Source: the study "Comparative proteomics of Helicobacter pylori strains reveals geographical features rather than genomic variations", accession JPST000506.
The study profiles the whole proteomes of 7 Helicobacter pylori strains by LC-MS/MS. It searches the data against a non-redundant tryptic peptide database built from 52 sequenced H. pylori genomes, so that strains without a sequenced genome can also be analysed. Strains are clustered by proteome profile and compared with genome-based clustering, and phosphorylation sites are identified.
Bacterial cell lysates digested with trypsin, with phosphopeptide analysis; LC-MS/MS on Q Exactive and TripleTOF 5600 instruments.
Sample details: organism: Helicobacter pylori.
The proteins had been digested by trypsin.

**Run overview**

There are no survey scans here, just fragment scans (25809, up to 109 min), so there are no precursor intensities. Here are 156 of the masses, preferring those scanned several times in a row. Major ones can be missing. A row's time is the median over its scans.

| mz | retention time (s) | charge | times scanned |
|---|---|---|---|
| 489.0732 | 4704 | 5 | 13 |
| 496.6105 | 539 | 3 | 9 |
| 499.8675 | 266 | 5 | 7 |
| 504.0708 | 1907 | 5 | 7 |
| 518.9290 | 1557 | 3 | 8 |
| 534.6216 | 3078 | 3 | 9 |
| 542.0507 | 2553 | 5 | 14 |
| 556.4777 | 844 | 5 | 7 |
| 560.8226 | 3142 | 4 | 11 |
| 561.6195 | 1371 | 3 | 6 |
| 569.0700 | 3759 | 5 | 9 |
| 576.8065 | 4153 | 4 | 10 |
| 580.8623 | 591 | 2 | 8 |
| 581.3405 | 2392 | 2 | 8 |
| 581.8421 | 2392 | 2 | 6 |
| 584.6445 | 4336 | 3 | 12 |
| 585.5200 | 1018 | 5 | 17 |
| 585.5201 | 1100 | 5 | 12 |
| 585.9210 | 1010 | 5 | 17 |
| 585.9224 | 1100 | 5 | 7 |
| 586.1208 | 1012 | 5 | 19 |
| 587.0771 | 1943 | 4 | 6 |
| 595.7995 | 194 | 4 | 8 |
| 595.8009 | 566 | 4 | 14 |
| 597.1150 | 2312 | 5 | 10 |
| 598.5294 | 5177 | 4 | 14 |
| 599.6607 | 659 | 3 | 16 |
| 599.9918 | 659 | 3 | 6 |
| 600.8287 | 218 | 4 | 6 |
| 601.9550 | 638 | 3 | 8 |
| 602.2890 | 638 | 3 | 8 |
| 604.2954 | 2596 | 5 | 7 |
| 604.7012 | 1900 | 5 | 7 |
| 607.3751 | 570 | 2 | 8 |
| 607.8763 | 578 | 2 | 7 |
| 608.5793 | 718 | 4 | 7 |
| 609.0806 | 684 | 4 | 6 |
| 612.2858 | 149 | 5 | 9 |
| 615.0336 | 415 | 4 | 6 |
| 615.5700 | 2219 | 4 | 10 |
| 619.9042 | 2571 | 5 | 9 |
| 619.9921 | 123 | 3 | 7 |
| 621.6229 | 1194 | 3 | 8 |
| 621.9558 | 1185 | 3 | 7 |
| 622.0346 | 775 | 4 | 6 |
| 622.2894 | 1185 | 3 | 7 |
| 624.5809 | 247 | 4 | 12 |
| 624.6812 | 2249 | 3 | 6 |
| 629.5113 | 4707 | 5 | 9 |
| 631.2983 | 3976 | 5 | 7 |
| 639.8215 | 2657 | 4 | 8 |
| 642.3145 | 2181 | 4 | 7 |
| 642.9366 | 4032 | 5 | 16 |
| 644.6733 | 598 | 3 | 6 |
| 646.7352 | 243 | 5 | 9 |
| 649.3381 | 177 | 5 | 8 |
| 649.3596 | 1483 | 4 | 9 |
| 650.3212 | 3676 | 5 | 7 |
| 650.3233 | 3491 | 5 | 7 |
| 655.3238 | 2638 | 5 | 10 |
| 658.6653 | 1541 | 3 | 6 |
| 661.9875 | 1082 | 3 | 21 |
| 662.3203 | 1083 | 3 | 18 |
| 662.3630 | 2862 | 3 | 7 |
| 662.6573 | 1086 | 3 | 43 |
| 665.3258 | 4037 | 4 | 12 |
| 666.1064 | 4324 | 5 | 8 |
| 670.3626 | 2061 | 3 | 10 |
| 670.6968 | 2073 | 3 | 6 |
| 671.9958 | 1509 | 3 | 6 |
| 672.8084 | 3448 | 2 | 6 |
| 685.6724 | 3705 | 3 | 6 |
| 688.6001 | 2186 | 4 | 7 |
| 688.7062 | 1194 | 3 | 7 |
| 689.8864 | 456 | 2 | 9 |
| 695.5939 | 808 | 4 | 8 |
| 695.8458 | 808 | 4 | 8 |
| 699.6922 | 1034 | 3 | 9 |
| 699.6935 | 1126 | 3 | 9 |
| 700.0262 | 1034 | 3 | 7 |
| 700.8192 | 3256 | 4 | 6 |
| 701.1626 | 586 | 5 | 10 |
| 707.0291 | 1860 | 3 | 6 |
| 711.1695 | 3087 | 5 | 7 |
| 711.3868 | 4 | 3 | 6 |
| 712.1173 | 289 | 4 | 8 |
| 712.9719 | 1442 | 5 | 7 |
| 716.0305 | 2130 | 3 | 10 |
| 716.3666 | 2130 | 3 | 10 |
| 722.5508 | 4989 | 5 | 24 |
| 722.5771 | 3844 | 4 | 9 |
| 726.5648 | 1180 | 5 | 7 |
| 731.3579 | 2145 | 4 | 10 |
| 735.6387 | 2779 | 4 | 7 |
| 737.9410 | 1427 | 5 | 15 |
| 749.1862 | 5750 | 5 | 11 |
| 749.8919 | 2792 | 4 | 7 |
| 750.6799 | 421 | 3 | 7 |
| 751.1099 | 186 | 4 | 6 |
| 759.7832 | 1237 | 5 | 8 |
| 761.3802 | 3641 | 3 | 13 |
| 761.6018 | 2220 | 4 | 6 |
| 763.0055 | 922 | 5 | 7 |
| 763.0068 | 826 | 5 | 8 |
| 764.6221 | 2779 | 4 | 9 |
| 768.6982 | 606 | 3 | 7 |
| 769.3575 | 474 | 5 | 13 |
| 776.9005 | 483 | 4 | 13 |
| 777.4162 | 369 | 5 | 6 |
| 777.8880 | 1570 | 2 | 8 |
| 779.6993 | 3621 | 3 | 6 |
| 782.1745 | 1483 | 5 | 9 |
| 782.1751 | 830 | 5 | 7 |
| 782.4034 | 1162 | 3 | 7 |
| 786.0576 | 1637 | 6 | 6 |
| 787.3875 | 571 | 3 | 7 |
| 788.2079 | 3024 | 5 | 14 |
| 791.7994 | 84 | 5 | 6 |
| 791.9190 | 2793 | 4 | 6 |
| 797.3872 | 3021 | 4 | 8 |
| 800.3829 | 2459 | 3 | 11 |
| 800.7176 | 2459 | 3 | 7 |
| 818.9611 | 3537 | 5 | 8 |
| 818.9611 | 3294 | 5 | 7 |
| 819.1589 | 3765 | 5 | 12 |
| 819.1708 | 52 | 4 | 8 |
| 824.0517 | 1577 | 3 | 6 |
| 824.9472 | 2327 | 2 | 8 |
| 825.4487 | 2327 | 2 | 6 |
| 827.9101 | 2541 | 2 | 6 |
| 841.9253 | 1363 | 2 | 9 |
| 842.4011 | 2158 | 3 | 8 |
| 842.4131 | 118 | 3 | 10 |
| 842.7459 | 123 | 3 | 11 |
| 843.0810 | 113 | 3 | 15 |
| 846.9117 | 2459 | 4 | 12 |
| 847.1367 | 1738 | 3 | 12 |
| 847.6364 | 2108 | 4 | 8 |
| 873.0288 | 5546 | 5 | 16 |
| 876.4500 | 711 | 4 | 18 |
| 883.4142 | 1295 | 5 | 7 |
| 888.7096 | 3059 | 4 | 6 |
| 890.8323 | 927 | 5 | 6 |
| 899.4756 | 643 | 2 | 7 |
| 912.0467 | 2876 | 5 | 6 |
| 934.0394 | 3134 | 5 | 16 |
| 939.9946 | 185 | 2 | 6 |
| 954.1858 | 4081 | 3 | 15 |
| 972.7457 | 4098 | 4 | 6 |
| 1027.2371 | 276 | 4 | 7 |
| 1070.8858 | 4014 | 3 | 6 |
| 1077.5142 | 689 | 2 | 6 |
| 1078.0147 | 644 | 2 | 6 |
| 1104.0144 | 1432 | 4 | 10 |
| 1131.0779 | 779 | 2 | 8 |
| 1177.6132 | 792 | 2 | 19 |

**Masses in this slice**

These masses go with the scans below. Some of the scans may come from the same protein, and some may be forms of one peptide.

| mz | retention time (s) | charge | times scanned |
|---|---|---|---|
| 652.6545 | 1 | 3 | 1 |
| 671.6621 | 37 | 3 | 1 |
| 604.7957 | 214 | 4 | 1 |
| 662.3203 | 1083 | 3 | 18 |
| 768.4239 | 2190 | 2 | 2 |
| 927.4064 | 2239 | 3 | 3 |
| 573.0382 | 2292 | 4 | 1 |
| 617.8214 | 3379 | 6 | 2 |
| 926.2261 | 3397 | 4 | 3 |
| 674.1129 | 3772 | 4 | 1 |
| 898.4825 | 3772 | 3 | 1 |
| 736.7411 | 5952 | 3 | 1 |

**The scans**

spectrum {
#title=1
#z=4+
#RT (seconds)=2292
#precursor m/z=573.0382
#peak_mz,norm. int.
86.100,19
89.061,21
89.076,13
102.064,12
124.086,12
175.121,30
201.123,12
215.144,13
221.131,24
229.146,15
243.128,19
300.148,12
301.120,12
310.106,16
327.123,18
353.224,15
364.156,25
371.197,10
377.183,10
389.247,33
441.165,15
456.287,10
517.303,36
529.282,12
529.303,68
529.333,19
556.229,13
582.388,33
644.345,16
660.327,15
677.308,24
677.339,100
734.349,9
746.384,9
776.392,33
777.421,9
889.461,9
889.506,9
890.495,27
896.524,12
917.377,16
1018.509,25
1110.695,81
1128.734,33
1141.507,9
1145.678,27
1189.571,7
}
Peak assignments:
175.12	y1 +R
389.25	y3 +TL
517.30	y4 +Q
677.34	y5 +C(+57.02)
889.51	y7 +LV
364.16	b3 +TFD
1141.51	b11-NH3
221.13	a2
371.20	internal AGLE
First choice: TFDLNPNDIAGLELVC(+57.02)QTLR [probable]

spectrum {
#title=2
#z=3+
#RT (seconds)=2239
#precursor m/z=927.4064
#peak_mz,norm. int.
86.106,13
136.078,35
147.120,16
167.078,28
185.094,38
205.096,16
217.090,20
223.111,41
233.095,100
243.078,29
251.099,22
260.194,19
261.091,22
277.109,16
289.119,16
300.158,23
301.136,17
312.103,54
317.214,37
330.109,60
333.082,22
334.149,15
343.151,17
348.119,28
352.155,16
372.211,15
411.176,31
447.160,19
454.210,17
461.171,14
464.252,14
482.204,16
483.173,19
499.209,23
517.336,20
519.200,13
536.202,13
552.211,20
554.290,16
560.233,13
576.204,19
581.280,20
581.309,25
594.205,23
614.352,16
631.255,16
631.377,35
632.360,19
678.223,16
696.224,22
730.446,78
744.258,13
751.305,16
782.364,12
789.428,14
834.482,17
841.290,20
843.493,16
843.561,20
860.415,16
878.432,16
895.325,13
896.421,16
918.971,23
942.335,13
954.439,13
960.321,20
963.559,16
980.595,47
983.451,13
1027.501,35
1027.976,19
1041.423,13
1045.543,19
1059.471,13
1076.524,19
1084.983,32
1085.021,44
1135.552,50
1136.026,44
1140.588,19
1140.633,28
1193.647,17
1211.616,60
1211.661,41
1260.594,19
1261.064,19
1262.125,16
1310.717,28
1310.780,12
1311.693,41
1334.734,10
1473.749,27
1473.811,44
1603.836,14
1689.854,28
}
Peak assignments:
260.19	y2 +LK
317.21	y3 +G
517.34	y5 +SL
631.38	y6 +N
730.45	y7 +V
980.60	y9 +HI
1140.63	y10 +C(+57.02)
1211.66	y11 +A
1310.72	y12 +V
1473.81	y13 +Y
1689.85	y15 +SE
918.97	y16++ +F
1027.50	y18++ +GC(+57.02)
1085.02	y19++ +N(+0.98)
1135.55	y20++ +T
1260.59	y22++ +SY
261.09	b2 +EM
348.12	b3 +S
614.35	y6-NH3
963.56	y9-NH3
1193.65	y11-H2O
243.08	b2-H2O
330.11	b3-H2O
233.10	a2
352.16	internal SYT
136.08	Y immonium
First choice: EMSYTN(+0.98)GC(+57.02)FSEYVAC(+57.02)HIVNSLGLK [secure]

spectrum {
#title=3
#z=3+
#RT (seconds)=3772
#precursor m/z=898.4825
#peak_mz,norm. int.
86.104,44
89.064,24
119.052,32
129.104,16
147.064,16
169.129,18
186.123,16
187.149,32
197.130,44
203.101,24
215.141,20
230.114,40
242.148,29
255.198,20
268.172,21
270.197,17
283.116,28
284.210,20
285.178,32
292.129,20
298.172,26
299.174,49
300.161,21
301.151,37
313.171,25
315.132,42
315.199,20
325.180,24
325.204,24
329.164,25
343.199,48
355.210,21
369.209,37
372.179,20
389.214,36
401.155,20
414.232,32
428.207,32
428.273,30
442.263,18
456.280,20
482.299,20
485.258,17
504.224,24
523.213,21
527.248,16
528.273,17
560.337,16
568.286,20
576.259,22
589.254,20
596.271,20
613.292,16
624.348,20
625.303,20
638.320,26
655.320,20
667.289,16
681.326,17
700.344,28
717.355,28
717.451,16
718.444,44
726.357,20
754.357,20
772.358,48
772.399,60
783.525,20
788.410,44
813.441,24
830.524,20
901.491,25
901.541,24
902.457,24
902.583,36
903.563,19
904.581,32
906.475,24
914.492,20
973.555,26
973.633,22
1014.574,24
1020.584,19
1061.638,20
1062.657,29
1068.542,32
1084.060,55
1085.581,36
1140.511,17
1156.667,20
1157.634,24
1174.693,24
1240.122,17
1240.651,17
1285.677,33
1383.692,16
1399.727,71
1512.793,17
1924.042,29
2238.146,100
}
Peak assignments:
389.21	y3 +NQK
717.36	y6 +GRN(+0.98)
788.41	y7 +A
901.49	y8 +L
1014.57	y9 +L
1285.68	y12 +EAA
1399.73	y13 +N
1512.79	y14 +I
813.44	y15++ +I
1924.04	y18 +LAN
1084.06	y21++ +GAD
2238.15	y22 +A
215.14	b2 +LT
343.20	b4 +AG
456.28	b5 +L
700.34	y6-NH3
197.13	b2-H2O
315.20	a4
230.11	internal TAG
242.15	internal AGL
First choice: LTAGLAGADLANIINEAALLAGRN(+0.98)NQK [probable]

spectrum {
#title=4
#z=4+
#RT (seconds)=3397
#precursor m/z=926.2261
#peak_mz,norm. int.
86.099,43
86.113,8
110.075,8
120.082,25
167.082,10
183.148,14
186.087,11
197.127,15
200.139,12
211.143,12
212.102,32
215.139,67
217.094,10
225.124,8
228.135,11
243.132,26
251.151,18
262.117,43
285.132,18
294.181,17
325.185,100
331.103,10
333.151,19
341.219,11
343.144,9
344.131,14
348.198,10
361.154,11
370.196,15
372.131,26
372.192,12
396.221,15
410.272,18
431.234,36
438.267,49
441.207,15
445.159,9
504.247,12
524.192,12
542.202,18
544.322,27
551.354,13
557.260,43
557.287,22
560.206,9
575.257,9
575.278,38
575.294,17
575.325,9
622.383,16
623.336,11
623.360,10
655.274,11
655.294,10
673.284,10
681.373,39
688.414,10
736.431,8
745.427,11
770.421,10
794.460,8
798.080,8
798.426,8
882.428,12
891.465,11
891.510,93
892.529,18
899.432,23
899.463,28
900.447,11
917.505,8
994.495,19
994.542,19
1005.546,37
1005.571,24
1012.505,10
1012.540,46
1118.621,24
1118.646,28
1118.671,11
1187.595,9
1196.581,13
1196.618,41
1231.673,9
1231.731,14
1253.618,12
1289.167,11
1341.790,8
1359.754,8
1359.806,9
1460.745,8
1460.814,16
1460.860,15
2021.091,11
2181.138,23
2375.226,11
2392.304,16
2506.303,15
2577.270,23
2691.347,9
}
Peak assignments:
294.18	y2 +FK
431.23	y3 +H
544.32	y4 +L
681.37	y5 +H
794.46	y6 +L
891.51	y7 +P
1005.57	y8 +N
1118.65	y9 +L
1231.73	y10 +I
1359.81	y11 +Q
1460.86	y12 +T
2021.09	y17
2181.14	y18 +C(+57.02)
1196.62	y20++ +PN
798.08	y20+++
2506.30	y21 +N
1253.62	y21++
2577.27	y22 +A
1289.17	y22++
243.13	b2 +EI
504.25	b4 +FN
575.28	b5 +A
899.46	b8 +PLN
1012.54	b9 +I
2375.23	y20-NH3
1187.60	y20-H2O++
225.12	b2-H2O
372.19	b3-H2O
882.43	b8-NH3
994.54	b9-H2O
215.14	a2
183.15	internal PL-CO
186.09	internal NA
200.14	internal LN-CO
211.14	internal PL
212.10	internal NP
228.14	internal LN
251.15	internal LH
262.12	internal FN
285.13	internal HF
325.19	internal PLN
341.22	internal LNI
343.14	internal QMT-H2O
361.15	internal QMT
372.13	internal PNC(+57.02)
396.22	internal NAPL
438.27	internal PLNI
551.35	internal PLNII
120.08	F immonium
First choice: EIFNAPLNIIANPNC(+57.02)STIQMTQILNPLHLHFK [secure]

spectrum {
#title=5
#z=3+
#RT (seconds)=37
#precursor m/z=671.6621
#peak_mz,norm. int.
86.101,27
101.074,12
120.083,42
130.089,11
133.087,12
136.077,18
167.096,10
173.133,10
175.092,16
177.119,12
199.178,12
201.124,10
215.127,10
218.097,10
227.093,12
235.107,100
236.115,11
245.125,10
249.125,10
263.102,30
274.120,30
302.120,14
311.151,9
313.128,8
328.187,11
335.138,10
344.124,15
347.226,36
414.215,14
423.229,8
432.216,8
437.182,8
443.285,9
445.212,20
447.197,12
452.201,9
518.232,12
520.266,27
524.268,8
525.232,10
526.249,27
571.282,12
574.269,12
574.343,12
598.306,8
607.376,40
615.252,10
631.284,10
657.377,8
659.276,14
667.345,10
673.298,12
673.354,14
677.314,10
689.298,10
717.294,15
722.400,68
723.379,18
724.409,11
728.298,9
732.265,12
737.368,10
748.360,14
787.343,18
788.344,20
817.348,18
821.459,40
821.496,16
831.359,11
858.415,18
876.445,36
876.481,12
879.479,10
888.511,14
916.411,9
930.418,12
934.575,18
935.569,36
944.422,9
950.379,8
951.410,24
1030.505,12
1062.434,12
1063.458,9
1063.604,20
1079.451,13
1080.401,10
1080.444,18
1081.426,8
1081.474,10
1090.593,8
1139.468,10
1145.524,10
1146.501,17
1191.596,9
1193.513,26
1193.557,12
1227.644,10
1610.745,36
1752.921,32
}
Peak assignments:
347.23	y3 +SLK
607.38	y5 +FL
722.40	y6 +D
934.58	y8 +LV
1063.60	y9 +E
263.10	b2 +DF
659.28	b5 +TTH(+57.02)
787.34	b6 +Q
1079.45	b8 +YE
443.29	y4-NH3
1062.43	b8-NH3
235.11	a2
631.28	a5
328.19	internal LVD
615.25	internal H(+57.02)QYE
120.08	F immonium
136.08	Y immonium
First choice: DFTTH(+57.02)QYELVDFLSLK [favoured]

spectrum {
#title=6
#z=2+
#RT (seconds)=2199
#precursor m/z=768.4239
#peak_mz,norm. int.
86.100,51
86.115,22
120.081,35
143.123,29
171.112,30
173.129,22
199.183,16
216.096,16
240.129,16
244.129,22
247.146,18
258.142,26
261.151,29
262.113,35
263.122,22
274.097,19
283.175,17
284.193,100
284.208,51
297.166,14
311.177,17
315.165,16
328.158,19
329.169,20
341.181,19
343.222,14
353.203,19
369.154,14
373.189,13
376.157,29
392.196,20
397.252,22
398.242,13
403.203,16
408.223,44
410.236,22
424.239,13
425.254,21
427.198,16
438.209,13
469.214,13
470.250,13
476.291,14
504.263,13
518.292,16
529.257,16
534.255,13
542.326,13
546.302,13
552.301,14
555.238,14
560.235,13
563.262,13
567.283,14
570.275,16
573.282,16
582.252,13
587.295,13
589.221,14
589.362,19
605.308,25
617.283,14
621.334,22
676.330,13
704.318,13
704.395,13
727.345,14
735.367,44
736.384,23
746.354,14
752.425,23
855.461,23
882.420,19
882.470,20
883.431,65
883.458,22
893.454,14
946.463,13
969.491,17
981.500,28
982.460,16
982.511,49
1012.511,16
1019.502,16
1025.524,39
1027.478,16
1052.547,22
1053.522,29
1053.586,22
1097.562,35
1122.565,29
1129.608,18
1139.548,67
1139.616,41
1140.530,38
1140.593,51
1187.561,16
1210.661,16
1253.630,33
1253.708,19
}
Peak assignments:
261.15	y2 +NK
408.22	y3 +F
621.33	y5 +NV
735.37	y6 +N
981.50	y8 +VF
1052.55	y9 +A
171.11	b2 +GL
284.19	b3 +L
244.13	y2-NH3
1122.57	y10-NH3
120.08	F immonium
First choice: GLLLSAVFNNVFNK [secure]

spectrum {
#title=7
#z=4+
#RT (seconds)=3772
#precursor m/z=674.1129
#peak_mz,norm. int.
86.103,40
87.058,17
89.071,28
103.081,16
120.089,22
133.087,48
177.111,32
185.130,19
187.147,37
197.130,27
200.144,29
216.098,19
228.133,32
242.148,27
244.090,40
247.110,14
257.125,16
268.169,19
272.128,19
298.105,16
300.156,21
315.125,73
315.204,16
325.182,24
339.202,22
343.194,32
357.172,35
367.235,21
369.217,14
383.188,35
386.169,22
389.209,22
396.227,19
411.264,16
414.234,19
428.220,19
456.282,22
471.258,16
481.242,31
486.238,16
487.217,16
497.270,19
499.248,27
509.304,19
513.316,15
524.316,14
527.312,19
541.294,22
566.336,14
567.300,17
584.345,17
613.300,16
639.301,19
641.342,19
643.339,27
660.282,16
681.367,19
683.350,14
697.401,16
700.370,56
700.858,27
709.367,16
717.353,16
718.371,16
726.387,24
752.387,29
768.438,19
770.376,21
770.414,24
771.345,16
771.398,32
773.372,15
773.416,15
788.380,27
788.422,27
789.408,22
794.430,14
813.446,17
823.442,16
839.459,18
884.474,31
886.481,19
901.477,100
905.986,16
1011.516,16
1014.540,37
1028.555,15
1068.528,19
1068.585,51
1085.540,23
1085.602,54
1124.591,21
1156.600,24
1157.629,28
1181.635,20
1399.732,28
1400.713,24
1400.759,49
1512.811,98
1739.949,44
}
Same neutral mass as scan 3, in a different charge state and at about the same time. Recurring here: scan 3's b4, b5, y3, y6, y8, y13, y14 and y15++.
Peak assignments:
389.21	y3 +NQK
717.35	y6 +GRN(+0.98)
901.48	y8 +LA
1085.60	y10 +AL
643.34	y12++ +EA
1399.73	y13 +N
700.37	y13++
1512.81	y14 +I
813.45	y15++ +I
1739.95	y16 +N
905.99	y17++ +A
343.19	b4
456.28	b5 +L
527.31	b6 +A
584.35	b7 +G
770.41	b9 +AD
1068.59	b12 +LAN
1181.64	b13 +I
487.22	y4-NH3
884.47	y8-NH3
1011.52	y19-NH3++
197.13	b2-H2O
268.17	b3-H2O
325.18	b4-H2O
509.30	b6-H2O
566.34	b7-H2O
752.39	b9-H2O
187.15	a2
242.15	internal AGL
244.09	internal GAD
300.16	internal ADL
357.17	internal INE
First choice: LTAGLAGADLANIINEAALLAGRN(+0.98)NQK [favoured]; alternatively LTAGLAGADLANIINEAALLAGRNNQ(+0.98)K [outside chance]; alternatively LTAGLAGADLANIINEAALLAGRNN(+0.98)QK [outside chance]
The doubt is over which residue is modified.

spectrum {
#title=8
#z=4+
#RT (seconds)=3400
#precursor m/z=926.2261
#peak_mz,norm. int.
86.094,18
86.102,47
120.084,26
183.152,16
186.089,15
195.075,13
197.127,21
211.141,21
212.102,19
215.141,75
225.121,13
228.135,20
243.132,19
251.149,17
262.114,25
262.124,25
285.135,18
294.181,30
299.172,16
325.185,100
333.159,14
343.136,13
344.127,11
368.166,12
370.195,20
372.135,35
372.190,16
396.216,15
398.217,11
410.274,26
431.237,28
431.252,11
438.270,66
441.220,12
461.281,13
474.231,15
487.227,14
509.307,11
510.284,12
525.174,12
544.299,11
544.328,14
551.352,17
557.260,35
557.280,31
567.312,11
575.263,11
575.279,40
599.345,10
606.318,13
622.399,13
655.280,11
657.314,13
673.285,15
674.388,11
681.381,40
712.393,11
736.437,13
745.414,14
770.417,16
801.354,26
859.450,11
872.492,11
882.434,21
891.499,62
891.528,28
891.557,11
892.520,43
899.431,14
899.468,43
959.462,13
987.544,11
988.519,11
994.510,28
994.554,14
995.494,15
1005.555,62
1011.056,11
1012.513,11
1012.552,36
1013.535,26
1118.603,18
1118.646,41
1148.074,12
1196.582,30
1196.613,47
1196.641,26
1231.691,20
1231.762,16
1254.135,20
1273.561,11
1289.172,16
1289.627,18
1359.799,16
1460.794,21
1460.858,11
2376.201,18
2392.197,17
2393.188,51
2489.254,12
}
The same precursor as scan 4 and at about the same time. Recurring here: scan 4's y5, y7, y8, y9, y11, y12, y20++ and y22++.
Peak assignments:
294.18	y2 +FK
431.24	y3 +H
544.33	y4 +L
681.38	y5 +H
891.53	y7 +PL
1005.56	y8 +N
1118.65	y9 +L
1359.80	y11 +QI
1460.86	y12 +T
1011.06	y17++
1148.07	y19++ +NC(+57.02)
2392.20	y20 +P
1196.61	y20++
1289.17	y22++ +AN
243.13	b2 +EI
575.28	b5 +FNA
899.47	b8 +PLN
1012.55	b9 +I
988.52	y8-NH3
2489.25	y21-NH3
225.12	b2-H2O
372.19	b3-H2O
487.23	b4-NH3
557.28	b5-H2O
882.43	b8-NH3
994.55	b9-H2O
215.14	a2
299.17	internal IAN
325.19	internal PLN
372.14	internal PNC(+57.02)
398.22	internal LHF
438.27	internal PLNI
551.35	internal PLNII
745.41	internal PLHLHF
86.09	L/I immonium
120.08	F immonium
First choice: EIFNAPLNIIANPNC(+57.02)STIQMTQILNPLHLHFK [secure]

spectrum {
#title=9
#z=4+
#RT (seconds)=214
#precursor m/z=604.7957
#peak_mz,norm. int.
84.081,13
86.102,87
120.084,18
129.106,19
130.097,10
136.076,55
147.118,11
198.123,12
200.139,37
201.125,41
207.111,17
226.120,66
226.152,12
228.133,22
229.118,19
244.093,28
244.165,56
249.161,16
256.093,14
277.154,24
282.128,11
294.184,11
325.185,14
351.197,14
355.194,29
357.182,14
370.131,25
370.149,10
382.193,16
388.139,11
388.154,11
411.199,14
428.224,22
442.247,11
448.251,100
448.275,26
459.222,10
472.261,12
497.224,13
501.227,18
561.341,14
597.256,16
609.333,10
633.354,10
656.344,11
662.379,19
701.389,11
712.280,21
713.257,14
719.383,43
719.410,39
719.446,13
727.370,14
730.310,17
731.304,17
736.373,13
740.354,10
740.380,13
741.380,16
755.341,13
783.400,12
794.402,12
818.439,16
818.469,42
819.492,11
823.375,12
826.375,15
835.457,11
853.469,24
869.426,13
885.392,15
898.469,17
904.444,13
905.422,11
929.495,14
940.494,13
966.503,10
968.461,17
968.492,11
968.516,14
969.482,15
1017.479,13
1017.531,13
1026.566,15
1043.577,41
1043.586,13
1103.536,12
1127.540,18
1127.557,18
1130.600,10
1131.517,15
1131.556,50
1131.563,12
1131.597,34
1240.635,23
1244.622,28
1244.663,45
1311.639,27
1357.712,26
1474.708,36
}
Peak assignments:
244.17	y2 +PK
633.35	y5 +FIE
898.47	y7 +QH
1127.54	y9 +DN
1240.64	y10 +I
1311.64	y11 +A
656.34	y11++
1474.71	y12 +Y
794.40	y13++ +L
388.15	b3 +(+57.02)-DTN
501.23	b4 +L
730.31	b6 +ND
226.15	y2-H2O
355.19	y3-H2O
256.09	b2-H2O
370.13	b3-H2O
597.26	b5-H2O
712.28	b6-H2O
713.26	b6-NH3
84.08	K-NH3 immonium
136.08	Y immonium
First choice: (+57.02)-DTNLNDVLYAIDNQHFIEPK [uncertain]; alternatively D(+57.02)TNLNDVLYAIDNQHFIEPK [outside chance]
The doubt is over which residue is modified.

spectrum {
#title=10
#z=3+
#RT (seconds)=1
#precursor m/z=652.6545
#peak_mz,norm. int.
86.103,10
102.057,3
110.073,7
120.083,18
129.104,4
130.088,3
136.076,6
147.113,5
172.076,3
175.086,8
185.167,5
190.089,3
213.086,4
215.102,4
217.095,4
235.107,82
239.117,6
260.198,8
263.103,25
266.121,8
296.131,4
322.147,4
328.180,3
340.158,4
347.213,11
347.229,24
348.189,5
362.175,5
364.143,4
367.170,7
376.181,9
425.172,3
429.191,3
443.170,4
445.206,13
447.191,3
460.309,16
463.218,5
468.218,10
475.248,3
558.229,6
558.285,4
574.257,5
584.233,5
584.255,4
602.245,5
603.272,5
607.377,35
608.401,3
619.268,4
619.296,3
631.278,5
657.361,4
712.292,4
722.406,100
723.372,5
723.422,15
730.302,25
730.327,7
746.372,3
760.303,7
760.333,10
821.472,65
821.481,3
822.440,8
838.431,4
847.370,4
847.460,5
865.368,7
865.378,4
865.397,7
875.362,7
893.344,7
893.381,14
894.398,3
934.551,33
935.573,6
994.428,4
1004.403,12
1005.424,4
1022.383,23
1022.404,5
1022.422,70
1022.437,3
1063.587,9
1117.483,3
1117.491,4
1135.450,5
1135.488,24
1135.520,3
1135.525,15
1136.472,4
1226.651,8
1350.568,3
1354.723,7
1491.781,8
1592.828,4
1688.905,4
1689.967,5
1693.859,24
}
Peak assignments:
147.11	y1 +K
260.20	y2 +L
347.23	y3 +S
460.31	y4 +L
607.38	y5 +F
722.41	y6 +D
821.48	y7 +V
934.55	y8 +L
1063.59	y9 +E
1226.65	y10 +Y
1354.72	y11 +Q
1491.78	y12 +H
1592.83	y13 +T
1693.86	y14 +T
847.46	y14++
263.10	b2 +DF
602.25	b5 +TTH
730.33	b6 +Q
893.38	b7 +Y
447.19	b7++
1022.42	b8 +E
1135.52	b9 +L
130.09	y1-NH3
838.43	y14-H2O++
584.26	b5-H2O
712.29	b6-H2O
875.36	b7-H2O
1004.40	b8-H2O
1117.49	b9-H2O
235.11	a2
574.26	a5
865.38	a7
994.43	a8
215.10	internal VD
340.16	internal TTH
348.19	internal FLS
367.17	internal THQ
463.22	internal DFLS
468.22	internal TTHQ
558.23	internal HQYE
110.07	H immonium
120.08	F immonium
136.08	Y immonium
First choice: DFTTHQYELVDFLSLK [secure]

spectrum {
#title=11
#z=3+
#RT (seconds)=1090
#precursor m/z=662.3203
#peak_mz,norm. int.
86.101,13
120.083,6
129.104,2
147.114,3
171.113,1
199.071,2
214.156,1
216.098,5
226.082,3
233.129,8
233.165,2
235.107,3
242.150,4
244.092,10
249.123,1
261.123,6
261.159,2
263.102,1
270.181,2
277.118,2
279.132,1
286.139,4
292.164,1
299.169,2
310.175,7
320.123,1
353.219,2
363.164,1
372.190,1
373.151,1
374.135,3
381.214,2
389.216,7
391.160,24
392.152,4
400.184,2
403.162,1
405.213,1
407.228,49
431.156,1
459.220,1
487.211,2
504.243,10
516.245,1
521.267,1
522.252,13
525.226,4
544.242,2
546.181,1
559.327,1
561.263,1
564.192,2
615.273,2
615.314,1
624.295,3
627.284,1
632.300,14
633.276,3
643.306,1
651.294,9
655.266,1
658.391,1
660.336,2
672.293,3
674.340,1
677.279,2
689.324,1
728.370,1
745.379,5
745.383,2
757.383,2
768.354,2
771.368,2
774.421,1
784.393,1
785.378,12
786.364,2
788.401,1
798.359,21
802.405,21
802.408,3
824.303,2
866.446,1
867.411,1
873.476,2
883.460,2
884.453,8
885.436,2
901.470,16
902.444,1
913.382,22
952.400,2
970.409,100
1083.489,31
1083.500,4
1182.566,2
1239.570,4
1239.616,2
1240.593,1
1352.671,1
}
Peak assignments:
147.11	y1 +K
310.18	y2 +Y
407.23	y3 +P
522.25	y4 +D
651.29	y5 +E
798.36	y6 +F
913.38	y7 +D
970.41	y8 +G
1083.50	y9 +L
1182.57	y10 +V
1239.57	y11 +G
1352.67	y12 +L
244.09	b2 +NE
391.16	b3 +F
504.24	b4 +L
632.30	b5 +Q
745.38	b6 +L
802.41	b7 +G
901.47	b8 +V
292.16	y2-H2O
389.22	y3-H2O
633.28	y5-H2O
952.40	y8-H2O
788.40	y14-H2O++
226.08	b2-H2O
373.15	b3-H2O
374.14	b3-NH3
487.21	b4-NH3
615.27	b5-NH3
728.37	b6-NH3
784.39	b7-H2O
785.38	b7-NH3
883.46	b8-H2O
884.45	b8-NH3
216.10	a2
363.16	a3
873.48	a8
171.11	internal LG
214.16	internal LQ-CO
233.13	internal PY-CO
233.17	internal FL-CO
235.11	internal DF-CO
242.15	internal LQ
249.12	internal EF-CO
261.12	internal PY
261.16	internal FL
263.10	internal DF
270.18	internal LGV
277.12	internal EF
286.14	internal LGD
299.17	internal QLG
320.12	internal GDF
120.08	F immonium
First choice: NEFLQLGVLGDFEDPYK selected as M+1 [probable]

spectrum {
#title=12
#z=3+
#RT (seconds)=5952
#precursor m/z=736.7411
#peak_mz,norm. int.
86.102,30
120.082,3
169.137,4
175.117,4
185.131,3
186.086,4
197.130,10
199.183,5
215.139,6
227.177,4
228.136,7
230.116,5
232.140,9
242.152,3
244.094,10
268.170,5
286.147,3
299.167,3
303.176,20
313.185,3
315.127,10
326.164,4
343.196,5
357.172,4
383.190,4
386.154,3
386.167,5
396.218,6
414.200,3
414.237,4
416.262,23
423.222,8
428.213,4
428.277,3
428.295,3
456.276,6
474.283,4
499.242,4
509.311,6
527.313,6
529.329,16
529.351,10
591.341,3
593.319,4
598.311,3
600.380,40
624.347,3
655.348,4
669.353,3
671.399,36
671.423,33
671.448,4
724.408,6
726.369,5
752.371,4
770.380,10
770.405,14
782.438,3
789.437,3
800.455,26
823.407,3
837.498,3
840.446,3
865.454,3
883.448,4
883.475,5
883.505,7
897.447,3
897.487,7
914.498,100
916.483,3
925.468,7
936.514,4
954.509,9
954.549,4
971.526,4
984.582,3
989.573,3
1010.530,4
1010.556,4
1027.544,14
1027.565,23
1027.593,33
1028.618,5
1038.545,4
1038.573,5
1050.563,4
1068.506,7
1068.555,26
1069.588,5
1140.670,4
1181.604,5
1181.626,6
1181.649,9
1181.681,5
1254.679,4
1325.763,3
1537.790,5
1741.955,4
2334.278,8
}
Relative to scan 3, this peptide measures about 485.22 Da lighter. The peaks in common include scan 3's b2, b4 and b5. Moved by the same mass: that scan's y8 to 416.26 (y4 here), y9 to 529.35 (y5 here), y12 to 800.46 (y8 here), y13 to 914.50 (y9 here).
Peak assignments:
175.12	y1 +R
232.14	y2 +G
303.18	y3 +A
416.26	y4 +L
529.35	y5 +L
600.38	y6 +A
671.42	y7 +A
800.46	y8 +E
914.50	y9 +N
1027.59	y10 +I
1140.67	y11 +I
1325.76	y13 +AN
215.14	b2 +LT
343.20	b4 +AG
456.28	b5 +L
527.31	b6 +A
770.41	b9 +GAD
883.48	b10 +L
954.51	b11 +A
1068.56	b12 +N
1181.65	b13 +I
286.15	y3-NH3
782.44	y8-H2O
897.49	y9-NH3
1010.56	y10-NH3
197.13	b2-H2O
268.17	b3-H2O
509.31	b6-H2O
936.51	b11-H2O
1050.56	b12-H2O
186.09	internal AN
227.18	internal II
244.09	internal NE
313.19	internal AGLA
315.13	internal NEA
386.17	internal NEAA
428.21	internal INEA
First choice: LTAGLAGADLANIINEAALLAGR [secure]

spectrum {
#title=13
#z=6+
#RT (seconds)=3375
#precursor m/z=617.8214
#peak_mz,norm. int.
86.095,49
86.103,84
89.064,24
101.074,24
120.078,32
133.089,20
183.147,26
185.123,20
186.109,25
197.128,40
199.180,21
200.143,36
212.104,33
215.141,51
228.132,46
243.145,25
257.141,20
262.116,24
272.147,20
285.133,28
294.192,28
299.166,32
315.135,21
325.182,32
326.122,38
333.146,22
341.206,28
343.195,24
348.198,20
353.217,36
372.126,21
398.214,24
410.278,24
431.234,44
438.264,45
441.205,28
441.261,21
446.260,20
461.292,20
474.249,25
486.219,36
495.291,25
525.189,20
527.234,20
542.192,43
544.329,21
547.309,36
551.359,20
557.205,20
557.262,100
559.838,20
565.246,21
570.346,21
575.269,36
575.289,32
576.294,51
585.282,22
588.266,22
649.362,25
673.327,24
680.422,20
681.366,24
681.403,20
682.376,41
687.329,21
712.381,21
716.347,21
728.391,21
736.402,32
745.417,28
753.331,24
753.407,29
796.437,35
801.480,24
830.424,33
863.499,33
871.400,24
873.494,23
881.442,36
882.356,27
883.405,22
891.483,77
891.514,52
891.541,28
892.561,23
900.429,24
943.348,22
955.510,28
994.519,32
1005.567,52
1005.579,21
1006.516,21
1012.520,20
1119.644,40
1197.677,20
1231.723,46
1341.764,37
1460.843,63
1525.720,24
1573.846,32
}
Same neutral mass as scan 4, in a different charge state and at about the same time. Shared peaks include that scan's b5, y3, y4, y7, y8, y10 and y12.
Peak assignments:
431.23	y3 +HFK
544.33	y4 +L
891.51	y7 +PLH
446.26	y7++
1005.57	y8 +N
559.84	y9++ +L
1231.72	y10 +I
1460.84	y12 +TQ
796.44	y13++ +M
575.29	b5
1573.85	y13-H2O
557.26	b5-H2O
881.44	b8-H2O
994.52	b9-H2O
215.14	a2
343.20	internal TIQ
745.42	internal PLHLHF
86.10	L/I immonium
120.08	F immonium
First choice: EIFNAPLNIIANPNC(+57.02)STIQMTQILNPLHLHFK [probable]

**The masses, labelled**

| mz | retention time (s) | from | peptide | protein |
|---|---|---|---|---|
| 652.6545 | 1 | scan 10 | DFTTHQYELVDFLSLK | ctkA |
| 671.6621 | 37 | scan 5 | DFTTH(+57.02)QYELVDFLSLK (uncertain) | ctkA, if the peptide is right |
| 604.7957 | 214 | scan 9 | (+57.02)-DTNLNDVLYAIDNQHFIEPK (uncertain) | ctkA, if the peptide is right |
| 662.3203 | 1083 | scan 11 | NEFLQLGVLGDFEDPYK selected as M+1 | ileS |
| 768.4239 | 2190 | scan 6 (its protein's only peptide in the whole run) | GLLLSAVFNNVFNK | Outer membrane protein (A0AAC8N0J6) (rests on one peptide) |
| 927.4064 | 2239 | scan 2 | EMSYTN(+0.98)GC(+57.02)FSEYVAC(+57.02)HIVNSLGLK | ctkA |
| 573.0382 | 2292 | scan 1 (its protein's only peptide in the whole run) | TFDLNPNDIAGLELVC(+57.02)QTLR | dxs (rests on one peptide) |
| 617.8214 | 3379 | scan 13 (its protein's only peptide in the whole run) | EIFNAPLNIIANPNC(+57.02)STIQMTQILNPLHLHFK | asd (rests on one peptide) |
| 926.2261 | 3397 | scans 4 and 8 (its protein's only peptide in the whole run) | EIFNAPLNIIANPNC(+57.02)STIQMTQILNPLHLHFK | asd (rests on one peptide) |
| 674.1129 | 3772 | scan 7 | LTAGLAGADLANIINEAALLAGRN(+0.98)NQK (site uncertain) | ftsH |
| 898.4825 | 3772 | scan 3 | LTAGLAGADLANIINEAALLAGRN(+0.98)NQK | ftsH |
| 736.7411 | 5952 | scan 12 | LTAGLAGADLANIINEAALLAGR | ftsH |

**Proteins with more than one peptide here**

- Scans 2 and 10: 2 peptides of Serine/threonine-protein kinase CtkA (ctkA, Q9ZKJ5). These scans cover residues 47-70 and 89-104 of its 325 residues. Scans 5 and 9 may belong here too.
- Scans 3, 7 and 12: 2 peptides of ATP-dependent zinc metalloprotease FtsH (ftsH, P71408). These scans cover residues 372-398 of its 632 residues.